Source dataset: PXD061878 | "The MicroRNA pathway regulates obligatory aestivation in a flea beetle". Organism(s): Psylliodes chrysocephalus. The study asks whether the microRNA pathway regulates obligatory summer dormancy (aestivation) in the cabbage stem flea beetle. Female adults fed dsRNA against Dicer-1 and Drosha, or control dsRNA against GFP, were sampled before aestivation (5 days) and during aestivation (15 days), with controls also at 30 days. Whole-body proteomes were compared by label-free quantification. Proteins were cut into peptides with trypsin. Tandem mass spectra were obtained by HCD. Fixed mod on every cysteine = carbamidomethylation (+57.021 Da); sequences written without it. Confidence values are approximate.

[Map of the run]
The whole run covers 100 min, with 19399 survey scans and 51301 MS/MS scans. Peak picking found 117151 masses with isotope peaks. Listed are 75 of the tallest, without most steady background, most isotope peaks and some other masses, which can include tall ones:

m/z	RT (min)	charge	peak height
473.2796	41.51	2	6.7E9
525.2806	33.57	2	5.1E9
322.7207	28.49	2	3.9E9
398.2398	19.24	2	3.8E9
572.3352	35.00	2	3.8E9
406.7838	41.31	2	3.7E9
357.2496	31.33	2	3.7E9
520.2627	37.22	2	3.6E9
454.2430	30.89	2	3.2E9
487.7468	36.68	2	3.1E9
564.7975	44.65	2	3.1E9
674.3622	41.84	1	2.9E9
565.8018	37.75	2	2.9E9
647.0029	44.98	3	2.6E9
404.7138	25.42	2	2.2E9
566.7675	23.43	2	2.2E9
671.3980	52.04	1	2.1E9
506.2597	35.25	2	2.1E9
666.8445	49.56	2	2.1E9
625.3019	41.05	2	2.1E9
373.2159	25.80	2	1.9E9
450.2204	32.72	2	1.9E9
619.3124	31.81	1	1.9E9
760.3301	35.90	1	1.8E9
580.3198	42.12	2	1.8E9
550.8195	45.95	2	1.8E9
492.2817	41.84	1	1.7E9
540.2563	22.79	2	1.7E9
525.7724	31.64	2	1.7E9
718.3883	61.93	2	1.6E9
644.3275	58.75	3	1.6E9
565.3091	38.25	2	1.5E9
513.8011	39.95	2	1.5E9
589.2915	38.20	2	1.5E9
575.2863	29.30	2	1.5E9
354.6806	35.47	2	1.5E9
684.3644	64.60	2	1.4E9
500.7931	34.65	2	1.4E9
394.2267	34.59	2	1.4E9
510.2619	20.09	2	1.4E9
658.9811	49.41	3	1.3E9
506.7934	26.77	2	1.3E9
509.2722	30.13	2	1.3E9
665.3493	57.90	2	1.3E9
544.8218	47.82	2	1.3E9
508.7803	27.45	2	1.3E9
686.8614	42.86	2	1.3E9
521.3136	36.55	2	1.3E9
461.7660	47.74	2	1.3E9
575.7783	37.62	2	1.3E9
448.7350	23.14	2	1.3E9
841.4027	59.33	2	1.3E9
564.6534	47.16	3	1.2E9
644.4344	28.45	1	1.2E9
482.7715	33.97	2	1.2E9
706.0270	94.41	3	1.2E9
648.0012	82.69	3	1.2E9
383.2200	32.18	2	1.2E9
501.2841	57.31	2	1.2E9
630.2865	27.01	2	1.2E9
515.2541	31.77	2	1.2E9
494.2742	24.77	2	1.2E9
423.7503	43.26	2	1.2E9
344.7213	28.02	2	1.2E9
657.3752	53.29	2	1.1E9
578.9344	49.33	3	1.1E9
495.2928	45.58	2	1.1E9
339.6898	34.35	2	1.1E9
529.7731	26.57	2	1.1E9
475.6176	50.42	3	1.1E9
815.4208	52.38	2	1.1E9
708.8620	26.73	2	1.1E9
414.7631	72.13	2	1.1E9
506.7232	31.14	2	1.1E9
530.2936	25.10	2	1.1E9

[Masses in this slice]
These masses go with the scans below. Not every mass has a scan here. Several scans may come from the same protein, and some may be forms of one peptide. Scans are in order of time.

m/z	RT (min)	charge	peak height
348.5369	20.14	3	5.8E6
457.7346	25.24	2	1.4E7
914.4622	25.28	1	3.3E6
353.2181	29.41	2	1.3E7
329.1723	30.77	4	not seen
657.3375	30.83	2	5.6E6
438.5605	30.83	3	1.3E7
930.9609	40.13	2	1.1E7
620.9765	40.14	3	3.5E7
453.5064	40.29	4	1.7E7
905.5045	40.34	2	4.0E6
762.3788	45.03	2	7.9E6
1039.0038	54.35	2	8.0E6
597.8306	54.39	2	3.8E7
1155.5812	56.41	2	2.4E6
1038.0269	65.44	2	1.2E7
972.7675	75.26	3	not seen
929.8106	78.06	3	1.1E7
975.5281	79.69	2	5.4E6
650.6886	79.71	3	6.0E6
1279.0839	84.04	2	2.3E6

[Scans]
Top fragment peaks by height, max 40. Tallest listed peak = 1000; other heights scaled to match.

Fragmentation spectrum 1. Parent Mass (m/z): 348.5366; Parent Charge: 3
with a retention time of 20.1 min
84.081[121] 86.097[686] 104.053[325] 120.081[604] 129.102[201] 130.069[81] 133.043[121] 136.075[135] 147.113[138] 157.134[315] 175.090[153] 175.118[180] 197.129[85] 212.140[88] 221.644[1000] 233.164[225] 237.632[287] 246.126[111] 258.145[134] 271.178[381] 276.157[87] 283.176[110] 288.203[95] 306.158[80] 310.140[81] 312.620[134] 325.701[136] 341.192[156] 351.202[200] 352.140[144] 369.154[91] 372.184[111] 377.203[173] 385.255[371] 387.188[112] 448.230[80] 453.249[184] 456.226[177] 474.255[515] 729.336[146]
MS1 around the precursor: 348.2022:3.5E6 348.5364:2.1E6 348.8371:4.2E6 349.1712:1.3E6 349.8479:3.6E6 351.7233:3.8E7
Peptide: FKPPVPTEK isolated at M+1 (99%)
Source protein: Carboxylic ester hydrolase (PSYICH_LOCUS3171, A0A9P0CPX3)
Ion assignments:
84.08 → immonium K-NH3
120.08 → immonium F
129.10 → y1-H2O
130.07 → y2-NH3++
147.11 → y1
237.63 → y4++
258.15 → y2-H2O
276.16 → y2
377.20 → y3
453.25 → b4-NH3
474.26 → y4

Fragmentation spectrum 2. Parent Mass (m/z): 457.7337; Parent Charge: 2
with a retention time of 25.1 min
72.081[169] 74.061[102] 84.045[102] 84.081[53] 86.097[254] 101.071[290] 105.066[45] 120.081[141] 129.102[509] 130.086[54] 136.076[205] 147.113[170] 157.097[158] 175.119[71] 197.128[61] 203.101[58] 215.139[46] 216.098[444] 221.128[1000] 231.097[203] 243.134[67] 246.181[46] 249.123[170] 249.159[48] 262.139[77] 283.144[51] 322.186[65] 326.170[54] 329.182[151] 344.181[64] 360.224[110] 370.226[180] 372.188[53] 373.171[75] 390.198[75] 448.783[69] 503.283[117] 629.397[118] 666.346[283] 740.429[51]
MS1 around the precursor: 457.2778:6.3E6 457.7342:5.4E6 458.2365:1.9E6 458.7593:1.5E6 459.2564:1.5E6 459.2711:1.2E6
Peptide: TFYLQDK (99%)
Source protein: Carboxylic ester hydrolase (PSYICH_LOCUS3171, A0A9P0CPX3)
Ion assignments:
74.06 → a1
84.05 → immonium Q-NH3
84.08 → immonium K-NH3
86.10 → immonium L/I
101.07 → immonium Q
120.08 → immonium F
129.10 → y1-H2O
130.09 → y1-NH3
136.08 → immonium Y
147.11 → y1
221.13 → a2
249.12 → b2
262.14 → y2
372.19 → y3-H2O
373.17 → y3-NH3
390.20 → y3
503.28 → y4
666.35 → y5

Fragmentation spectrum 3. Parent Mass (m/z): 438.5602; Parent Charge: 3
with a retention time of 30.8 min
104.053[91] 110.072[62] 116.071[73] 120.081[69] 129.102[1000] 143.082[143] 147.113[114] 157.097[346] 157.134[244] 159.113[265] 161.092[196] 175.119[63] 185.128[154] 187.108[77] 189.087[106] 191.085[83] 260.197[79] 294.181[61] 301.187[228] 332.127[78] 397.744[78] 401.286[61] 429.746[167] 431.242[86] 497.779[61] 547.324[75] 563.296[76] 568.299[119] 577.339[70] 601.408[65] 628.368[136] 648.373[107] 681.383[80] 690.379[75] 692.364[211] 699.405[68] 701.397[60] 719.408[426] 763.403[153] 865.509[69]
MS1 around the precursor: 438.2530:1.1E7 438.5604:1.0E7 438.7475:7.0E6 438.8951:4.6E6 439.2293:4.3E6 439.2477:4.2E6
Peptide: TSMEALIHHFK (99%)
Source protein: Complex I-49kD (PSYICH_LOCUS192, A0A9P0CHT5)
Ion assignments:
104.05 → immonium M
110.07 → immonium H
120.08 → immonium F
129.10 → y1-H2O
147.11 → y1
161.09 → a2
189.09 → b2
294.18 → y2
332.13 → MEA internal
397.74 → y6++
431.24 → y3
497.78 → y8++
563.30 → y9++
568.30 → y4
681.38 → y5
865.51 → y7

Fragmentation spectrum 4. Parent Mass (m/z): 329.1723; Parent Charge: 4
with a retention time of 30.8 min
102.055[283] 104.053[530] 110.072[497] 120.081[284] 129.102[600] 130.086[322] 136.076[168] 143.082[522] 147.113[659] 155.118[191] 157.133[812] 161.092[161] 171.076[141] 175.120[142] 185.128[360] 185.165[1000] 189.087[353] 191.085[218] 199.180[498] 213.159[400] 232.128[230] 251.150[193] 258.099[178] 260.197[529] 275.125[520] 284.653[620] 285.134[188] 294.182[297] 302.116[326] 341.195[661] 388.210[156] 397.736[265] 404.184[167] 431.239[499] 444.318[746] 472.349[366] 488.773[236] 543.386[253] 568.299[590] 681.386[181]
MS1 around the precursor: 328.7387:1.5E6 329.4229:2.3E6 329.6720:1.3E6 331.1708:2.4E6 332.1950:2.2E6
Same neutral mass as scan 3, in a different charge state and at about the same time. Recurring here: scan 3's b2, y1, y2, y3, y4, y5 and y6++.
Peptide: TSMEALIHHFK (99%)
Source protein: Complex I-49kD (PSYICH_LOCUS192, A0A9P0CHT5)
Ion assignments:
102.06 → immonium E
104.05 → immonium M
110.07 → immonium H
120.08 → immonium F
129.10 → y1-H2O
130.09 → y1-NH3
147.11 → y1
157.13 → AL-CO internal
161.09 → a2
171.08 → b2-H2O
185.13 → AL internal
189.09 → b2
251.15 → IH internal
275.13 → HH internal
284.65 → y4++
285.13 → HF internal
294.18 → y2
302.12 → b3-H2O
341.20 → y5++
388.21 → IHH internal
397.74 → y6++
431.24 → y3
488.77 → y8-H2O++
568.30 → y4
681.39 → y5

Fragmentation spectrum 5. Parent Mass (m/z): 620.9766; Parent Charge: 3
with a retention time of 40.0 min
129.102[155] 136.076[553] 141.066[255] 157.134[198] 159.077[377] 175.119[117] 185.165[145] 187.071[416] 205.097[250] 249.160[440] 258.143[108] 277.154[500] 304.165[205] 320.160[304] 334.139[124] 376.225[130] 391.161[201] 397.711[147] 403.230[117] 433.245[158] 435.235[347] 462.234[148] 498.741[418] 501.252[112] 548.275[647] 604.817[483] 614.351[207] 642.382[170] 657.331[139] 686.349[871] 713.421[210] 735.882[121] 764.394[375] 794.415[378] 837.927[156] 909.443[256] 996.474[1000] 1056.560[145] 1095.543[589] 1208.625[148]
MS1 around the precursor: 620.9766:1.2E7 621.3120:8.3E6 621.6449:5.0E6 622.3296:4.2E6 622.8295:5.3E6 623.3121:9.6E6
Peptide: GEFGVYLVSDGSSKPYR (99%)
Source protein: Complex I-49kD (PSYICH_LOCUS192, A0A9P0CHT5)
Ion assignments:
136.08 → immonium Y
159.08 → a2
175.12 → y1
187.07 → b2
205.10 → FG internal
249.16 → YL-CO internal
277.15 → YL internal
304.17 → FGV internal
320.16 → GVY internal
334.14 → b3
376.23 → VYL internal
391.16 → b4
397.71 → y7++
433.25 → GVYL internal
435.24 → y3
498.74 → y9++
548.28 → y10++
604.82 → y11++
686.35 → y12++
735.88 → y13++
764.39 → y14++
794.42 → y7
837.93 → y15++
909.44 → y8
996.47 → y9
1095.54 → y10
1208.63 → y11

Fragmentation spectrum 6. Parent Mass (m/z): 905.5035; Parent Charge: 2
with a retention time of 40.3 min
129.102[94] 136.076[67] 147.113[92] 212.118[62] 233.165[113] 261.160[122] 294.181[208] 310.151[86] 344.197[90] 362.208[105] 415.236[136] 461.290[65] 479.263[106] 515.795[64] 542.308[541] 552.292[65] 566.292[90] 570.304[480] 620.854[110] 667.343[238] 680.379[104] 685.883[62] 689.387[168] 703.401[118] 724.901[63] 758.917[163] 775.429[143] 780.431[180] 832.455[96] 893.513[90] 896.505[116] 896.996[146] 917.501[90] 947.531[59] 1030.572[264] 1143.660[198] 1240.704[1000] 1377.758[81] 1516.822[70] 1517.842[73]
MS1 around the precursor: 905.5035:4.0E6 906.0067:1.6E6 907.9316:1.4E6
Peptide: FLTAHPIHLITSGQFK (99%)
Source protein: Carboxylic ester hydrolase (PSYICH_LOCUS3171, A0A9P0CPX3)
Ion assignments:
129.10 → y1-H2O
147.11 → y1
233.17 → a2
261.16 → b2
294.18 → y2
310.15 → TAH internal
344.20 → b3-H2O
362.21 → b3
415.24 → b4-H2O
461.29 → PIHL internal
479.26 → y4
515.80 → b9++
542.31 → a5
552.29 → b5-H2O
566.29 → y5
570.30 → b5
620.85 → y11++
680.38 → y12-H2O++
685.88 → b13-H2O++
689.39 → y12++
724.90 → y13++
758.92 → b14++
775.43 → y14++
780.43 → b7
832.46 → b15++
893.51 → y8
896.51 → parent-H2O++
897.00 → parent-NH3++
917.50 → b8
1030.57 → b9
1143.66 → b10
1240.70 → y11
1377.76 → y12
1516.82 → b14

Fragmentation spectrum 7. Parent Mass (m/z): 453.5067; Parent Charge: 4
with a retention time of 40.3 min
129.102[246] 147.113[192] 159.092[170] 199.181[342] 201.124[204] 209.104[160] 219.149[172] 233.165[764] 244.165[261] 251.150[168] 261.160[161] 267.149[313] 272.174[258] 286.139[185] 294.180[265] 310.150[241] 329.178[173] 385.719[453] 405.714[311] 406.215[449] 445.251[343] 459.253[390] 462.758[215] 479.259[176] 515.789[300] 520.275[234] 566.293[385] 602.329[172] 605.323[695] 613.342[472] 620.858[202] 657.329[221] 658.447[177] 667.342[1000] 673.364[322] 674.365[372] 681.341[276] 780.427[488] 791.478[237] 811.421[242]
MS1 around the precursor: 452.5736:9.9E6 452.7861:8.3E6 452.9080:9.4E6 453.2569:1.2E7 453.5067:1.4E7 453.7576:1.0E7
Peptide: FLTAHPIHLITSGQFK isolated at M+1 (99%)
Source protein: Carboxylic ester hydrolase (PSYICH_LOCUS3171, A0A9P0CPX3)
Ion assignments:
129.10 → y1-H2O
147.11 → y1
233.17 → a2
261.16 → b2
294.18 → y2
310.15 → TAH internal
459.25 → b8++
479.26 → y4
515.79 → b9++
566.29 → y5
620.86 → y11++
667.34 → y6
780.43 → b7

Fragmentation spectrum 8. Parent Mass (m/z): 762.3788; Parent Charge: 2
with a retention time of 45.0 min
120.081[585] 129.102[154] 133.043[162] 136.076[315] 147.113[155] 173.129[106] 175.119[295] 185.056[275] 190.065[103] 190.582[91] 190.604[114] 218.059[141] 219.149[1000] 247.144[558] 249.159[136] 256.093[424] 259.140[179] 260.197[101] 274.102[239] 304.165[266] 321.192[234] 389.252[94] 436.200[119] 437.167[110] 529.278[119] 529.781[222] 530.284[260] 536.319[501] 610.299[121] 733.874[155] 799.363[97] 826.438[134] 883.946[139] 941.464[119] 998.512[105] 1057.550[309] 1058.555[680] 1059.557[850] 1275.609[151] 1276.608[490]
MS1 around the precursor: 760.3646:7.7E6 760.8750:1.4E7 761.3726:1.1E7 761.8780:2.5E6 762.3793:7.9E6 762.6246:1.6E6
Peptide: FVGCPDDTAANILK isolated at M+3 (85%) or none of these (15%)
Source protein: Carboxylic ester hydrolase (PSYICH_LOCUS3171, A0A9P0CPX3)
Ion assignments:
120.08 → immonium F
129.10 → y1-H2O
133.04 → immonium C(cam)
147.11 → y1
219.15 → a2
247.14 → b2
260.20 → y2
304.17 → b3
529.28 → y10++
529.78 → y10++ M+1
530.28 → y10++ M+2
1057.55 → y10
1058.56 → y10 M+1
1059.56 → y10 M+2

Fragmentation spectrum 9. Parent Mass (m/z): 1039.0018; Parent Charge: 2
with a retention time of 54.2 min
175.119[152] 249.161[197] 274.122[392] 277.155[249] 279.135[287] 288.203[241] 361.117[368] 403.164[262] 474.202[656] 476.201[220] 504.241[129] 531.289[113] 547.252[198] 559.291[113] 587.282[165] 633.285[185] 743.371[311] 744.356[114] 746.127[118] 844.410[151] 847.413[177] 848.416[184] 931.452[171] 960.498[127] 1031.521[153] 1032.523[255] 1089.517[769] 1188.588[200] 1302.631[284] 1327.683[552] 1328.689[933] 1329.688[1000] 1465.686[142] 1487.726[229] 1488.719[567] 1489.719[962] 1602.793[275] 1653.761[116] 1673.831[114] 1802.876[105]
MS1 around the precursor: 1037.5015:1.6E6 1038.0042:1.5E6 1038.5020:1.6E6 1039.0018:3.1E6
Peptide: LYFSTYNVGTSTPDQDLR (99%)
Source protein: Inositol polyphosphate-related phosphatase domain-containing protein (PSYICH_LOCUS587, A0A9P0CH28)
Ion assignments:
175.12 → y1
249.16 → a2
277.16 → b2
288.20 → y2
531.29 → y4
743.37 → y6
844.41 → y7
931.45 → y8
1089.52 → y10
1188.59 → y11
1302.63 → y12
1465.69 → y13
1653.76 → y15

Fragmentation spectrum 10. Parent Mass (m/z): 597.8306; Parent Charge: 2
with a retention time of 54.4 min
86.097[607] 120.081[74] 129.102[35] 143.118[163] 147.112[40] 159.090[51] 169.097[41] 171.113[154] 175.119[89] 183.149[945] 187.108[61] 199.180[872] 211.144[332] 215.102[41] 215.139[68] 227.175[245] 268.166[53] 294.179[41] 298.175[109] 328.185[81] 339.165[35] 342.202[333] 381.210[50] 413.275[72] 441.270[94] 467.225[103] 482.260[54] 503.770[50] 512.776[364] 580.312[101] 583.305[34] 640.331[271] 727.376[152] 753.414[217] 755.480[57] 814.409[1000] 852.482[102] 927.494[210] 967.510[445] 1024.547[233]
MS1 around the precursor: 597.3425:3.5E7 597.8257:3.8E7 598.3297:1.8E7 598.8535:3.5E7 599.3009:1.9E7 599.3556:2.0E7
Peptide: VAPISFLYER (99%)
Source protein: Carboxylic ester hydrolase (PSYICH_LOCUS3171, A0A9P0CPX3)
Ion assignments:
86.10 → immonium L/I
120.08 → immonium F
143.12 → a2
169.10 → AP internal
171.11 → b2
175.12 → y1
183.15 → PI-CO internal
211.14 → PI internal
268.17 → b3
298.18 → PIS internal
467.23 → y3
503.77 → y8-H2O++
512.78 → y8++
580.31 → y4
727.38 → y5
814.41 → y6
927.49 → y7
1024.55 → y8
Likely also present: LIDVLGTTSFK, 2+, precursor 597.34. Ions: y1 147.11, b2 227.18, y2 294.18, b3 342.20, b4 441.27, y4 482.26, y5 583.31, y6 640.33, y7 753.41, y8 852.48, y9 967.51

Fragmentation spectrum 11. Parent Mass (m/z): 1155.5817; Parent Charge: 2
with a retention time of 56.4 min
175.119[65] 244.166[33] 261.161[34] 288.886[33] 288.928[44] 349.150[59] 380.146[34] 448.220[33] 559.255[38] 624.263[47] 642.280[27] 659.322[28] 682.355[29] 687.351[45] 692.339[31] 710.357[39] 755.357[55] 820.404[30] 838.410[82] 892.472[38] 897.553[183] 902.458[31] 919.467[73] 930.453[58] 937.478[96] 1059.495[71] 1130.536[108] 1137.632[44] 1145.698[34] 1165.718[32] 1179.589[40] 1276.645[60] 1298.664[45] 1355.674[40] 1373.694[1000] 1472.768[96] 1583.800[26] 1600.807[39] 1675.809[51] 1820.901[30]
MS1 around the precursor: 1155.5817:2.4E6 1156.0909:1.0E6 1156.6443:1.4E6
Peptide: LFTQGYQVPPGETYTAIEAPK (90%)
Source protein: Complex I-49kD (PSYICH_LOCUS192, A0A9P0CHT5)
Ion assignments:
244.17 → y2
261.16 → b2
349.15 → QGY internal
448.22 → GYQV internal
682.36 → a6
687.35 → y13++
692.34 → b6-H2O
710.36 → b6
820.40 → b7-H2O
838.41 → b7
892.47 → y8
902.46 → y17-NH3++
919.47 → b8-H2O
937.48 → b8
1179.59 → y11
1276.65 → y12
1355.67 → y13-H2O
1373.69 → y13
1472.77 → y14
1583.80 → y15-NH3
1600.81 → y15
1820.90 → y17

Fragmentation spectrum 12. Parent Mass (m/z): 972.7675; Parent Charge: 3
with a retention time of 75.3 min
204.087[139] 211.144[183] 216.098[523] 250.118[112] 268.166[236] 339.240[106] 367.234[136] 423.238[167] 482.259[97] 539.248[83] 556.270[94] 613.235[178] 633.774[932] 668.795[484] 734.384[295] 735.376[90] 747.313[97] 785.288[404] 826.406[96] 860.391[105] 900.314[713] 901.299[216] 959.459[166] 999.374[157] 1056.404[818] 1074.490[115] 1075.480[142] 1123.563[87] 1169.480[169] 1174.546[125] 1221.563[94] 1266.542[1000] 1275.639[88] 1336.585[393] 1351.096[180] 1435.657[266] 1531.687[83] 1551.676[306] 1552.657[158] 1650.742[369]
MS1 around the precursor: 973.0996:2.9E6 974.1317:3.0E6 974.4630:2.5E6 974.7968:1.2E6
Peptide: SQPYDAYHLVDFDVPIGVN(deam)GDCYDR (90%)
Source protein: Complex I-49kD (PSYICH_LOCUS192, A0A9P0CHT5)
Ion assignments:
211.14 → PI internal
216.10 → b2
268.17 → PIG internal
367.23 → VPIG internal
482.26 → PIGVN(deam) internal
613.24 → y4
633.77 → y11++
747.31 → PYDAYH internal
785.29 → y6
900.31 → y7
959.46 → b17++
999.37 → y8
1056.40 → y9
1075.48 → b9
1169.48 → y10
1174.55 → b10
1266.54 → y11
1351.10 → y23++
1551.68 → b13
1650.74 → b14

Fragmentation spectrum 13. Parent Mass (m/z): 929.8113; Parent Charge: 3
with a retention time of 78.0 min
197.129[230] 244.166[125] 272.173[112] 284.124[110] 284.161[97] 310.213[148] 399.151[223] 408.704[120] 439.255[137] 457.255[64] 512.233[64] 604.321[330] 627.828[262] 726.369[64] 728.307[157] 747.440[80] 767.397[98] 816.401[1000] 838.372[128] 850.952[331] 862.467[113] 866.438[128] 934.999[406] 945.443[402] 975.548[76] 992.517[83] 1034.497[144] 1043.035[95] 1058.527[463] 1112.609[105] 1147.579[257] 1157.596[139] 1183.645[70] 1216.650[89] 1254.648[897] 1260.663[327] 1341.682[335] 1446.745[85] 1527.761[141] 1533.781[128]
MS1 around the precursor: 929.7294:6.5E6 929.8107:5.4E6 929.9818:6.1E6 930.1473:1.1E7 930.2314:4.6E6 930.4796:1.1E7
Peptide: FKEFGNDPVLIWSPVIEPDFGQPR (99%)
Source protein: Carboxylic ester hydrolase (PSYICH_LOCUS3171, A0A9P0CPX3)
Ion assignments:
197.13 → PV internal
272.17 → y2
284.16 → SPV internal
310.21 → PVL internal
408.70 → y7++
439.26 → PVIE internal
457.26 → y4
604.32 → y5
627.83 → y11++
767.40 → b13++
816.40 → y7
838.37 → b7
945.44 → y8
1034.50 → b9
1058.53 → y9
1147.58 → b10
1157.60 → y10
1254.65 → y11
1260.66 → b11
1341.68 → y12
1446.75 → b12
1527.76 → y13
1533.78 → b13

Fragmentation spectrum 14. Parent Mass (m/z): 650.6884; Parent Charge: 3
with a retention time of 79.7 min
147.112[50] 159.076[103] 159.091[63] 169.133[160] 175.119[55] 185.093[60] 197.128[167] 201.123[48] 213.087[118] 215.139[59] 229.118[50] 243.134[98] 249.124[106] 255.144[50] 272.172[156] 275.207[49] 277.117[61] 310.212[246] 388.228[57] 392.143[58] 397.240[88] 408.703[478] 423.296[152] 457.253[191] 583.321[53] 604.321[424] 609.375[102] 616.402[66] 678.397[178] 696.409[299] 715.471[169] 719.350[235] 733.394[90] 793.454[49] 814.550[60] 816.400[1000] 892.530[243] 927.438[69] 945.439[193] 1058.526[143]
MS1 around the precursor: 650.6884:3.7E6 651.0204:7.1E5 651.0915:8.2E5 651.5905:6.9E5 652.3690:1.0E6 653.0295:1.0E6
Compared with scan 13, the neutral mass is about 837.37 Da lighter. Shared peaks include scan 13's y2, y4, y5, y7, y7++, y8 and y9. Moved by the same mass: scan 13's b9 to 197.13 (b2 here), b10 to 310.21 (b3 here), b11 to 423.30 (b4 here), b12 to 609.38 (b5 here), b13 to 696.41 (b6 here).
Peptide: PVLIWSPVIEPDFGQPR (99%)
Source protein: Carboxylic ester hydrolase (PSYICH_LOCUS3171, A0A9P0CPX3)
Ion assignments:
159.09 → immonium W
169.13 → a2
175.12 → y1
185.09 → SP internal
197.13 → b2
213.09 → PD internal
215.14 → IE-CO internal
243.13 → IE internal
255.14 → y2-NH3
272.17 → y2
310.21 → b3
408.70 → y7++
423.30 → b4
457.25 → y4
604.32 → y5
609.38 → b5
678.40 → b6-H2O
696.41 → b6
719.35 → y6
793.45 → b7
816.40 → y7
892.53 → b8
927.44 → y8-H2O
945.44 → y8
1058.53 → y9

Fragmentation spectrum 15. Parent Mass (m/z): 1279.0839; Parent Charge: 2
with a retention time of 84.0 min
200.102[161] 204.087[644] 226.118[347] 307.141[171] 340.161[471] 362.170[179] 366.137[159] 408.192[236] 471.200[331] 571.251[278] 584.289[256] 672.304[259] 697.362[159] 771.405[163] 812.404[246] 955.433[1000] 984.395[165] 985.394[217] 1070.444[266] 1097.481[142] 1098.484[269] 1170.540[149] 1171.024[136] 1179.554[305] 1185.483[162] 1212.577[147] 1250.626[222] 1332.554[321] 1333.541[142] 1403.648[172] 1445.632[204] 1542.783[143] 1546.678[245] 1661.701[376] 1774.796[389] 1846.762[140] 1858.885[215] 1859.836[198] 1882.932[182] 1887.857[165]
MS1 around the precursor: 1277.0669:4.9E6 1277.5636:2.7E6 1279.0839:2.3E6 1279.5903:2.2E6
Peptide: AQPQNMLLDTLFDDPWTYTCK (90%)
Source protein: Inositol polyphosphate-related phosphatase domain-containing protein (PSYICH_LOCUS587, A0A9P0CH28)
Ion assignments:
200.10 → b2
226.12 → QP internal
307.14 → y2
340.16 → PQN internal
408.19 → y3
471.20 → PQNM internal
571.25 → y4
672.30 → y5
955.43 → y7
1070.44 → y8
1170.54 → y19-H2O++
1171.02 → y19-NH3++
1179.55 → y19++
1185.48 → y9
1332.55 → y10
1445.63 → y11
1546.68 → y12
1661.70 → y13
1774.80 → y14
1887.86 → y15

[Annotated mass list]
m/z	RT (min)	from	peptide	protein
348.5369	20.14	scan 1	FKPPVPTEK isolated at M+1	Carboxylic ester hydrolase (A0A9P0CPX3)
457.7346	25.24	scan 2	TFYLQDK	Carboxylic ester hydrolase (A0A9P0CPX3)
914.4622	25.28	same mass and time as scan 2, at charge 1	TFYLQDK	Carboxylic ester hydrolase (A0A9P0CPX3)
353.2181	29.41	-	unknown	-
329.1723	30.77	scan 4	TSMEALIHHFK	Complex I-49kD (A0A9P0CHT5)
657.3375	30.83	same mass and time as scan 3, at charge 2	TSMEALIHHFK	Complex I-49kD (A0A9P0CHT5)
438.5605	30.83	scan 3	TSMEALIHHFK	Complex I-49kD (A0A9P0CHT5)
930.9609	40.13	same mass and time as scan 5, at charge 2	GEFGVYLVSDGSSKPYR	Complex I-49kD (A0A9P0CHT5)
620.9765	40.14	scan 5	GEFGVYLVSDGSSKPYR	Complex I-49kD (A0A9P0CHT5)
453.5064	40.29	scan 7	FLTAHPIHLITSGQFK isolated at M+1	Carboxylic ester hydrolase (A0A9P0CPX3)
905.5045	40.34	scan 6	FLTAHPIHLITSGQFK	Carboxylic ester hydrolase (A0A9P0CPX3)
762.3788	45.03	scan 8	FVGCPDDTAANILK isolated at M+3	Carboxylic ester hydrolase (A0A9P0CPX3)
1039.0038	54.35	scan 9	LYFSTYNVGTSTPDQDLR	Inositol polyphosphate-related phosphatase domain-containing protein (A0A9P0CH28)
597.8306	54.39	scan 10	VAPISFLYER	Carboxylic ester hydrolase (A0A9P0CPX3)
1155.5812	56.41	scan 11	LFTQGYQVPPGETYTAIEAPK	Complex I-49kD (A0A9P0CHT5)
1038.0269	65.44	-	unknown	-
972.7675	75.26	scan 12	SQPYDAYHLVDFDVPIGVN(deam)GDCYDR	Complex I-49kD (A0A9P0CHT5)
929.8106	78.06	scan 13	FKEFGNDPVLIWSPVIEPDFGQPR	Carboxylic ester hydrolase (A0A9P0CPX3)
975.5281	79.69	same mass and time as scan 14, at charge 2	PVLIWSPVIEPDFGQPR	Carboxylic ester hydrolase (A0A9P0CPX3)
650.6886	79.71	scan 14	PVLIWSPVIEPDFGQPR	Carboxylic ester hydrolase (A0A9P0CPX3)
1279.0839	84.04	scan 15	AQPQNMLLDTLFDDPWTYTCK	Inositol polyphosphate-related phosphatase domain-containing protein (A0A9P0CH28)

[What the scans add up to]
- Scans 1, 2, 6, 7, 8, 10, 13 and 14: 7 peptides of Carboxylic ester hydrolase (PSYICH_LOCUS3171, A0A9P0CPX3). These scans cover residues 67-75, 258-271, 288-327, 364-373 and 387-393 of its 564 residues.
- Scans 3, 4, 5, 11 and 12: 4 peptides of Complex I-49kD (PSYICH_LOCUS192, A0A9P0CHT5). These scans cover residues 307-331 and 375-423 of its 465 residues.
- Scans 9 and 15: 2 peptides of Inositol polyphosphate-related phosphatase domain-containing protein (PSYICH_LOCUS587, A0A9P0CH28). These scans cover residues 6-23 and 49-69 of its 450 residues.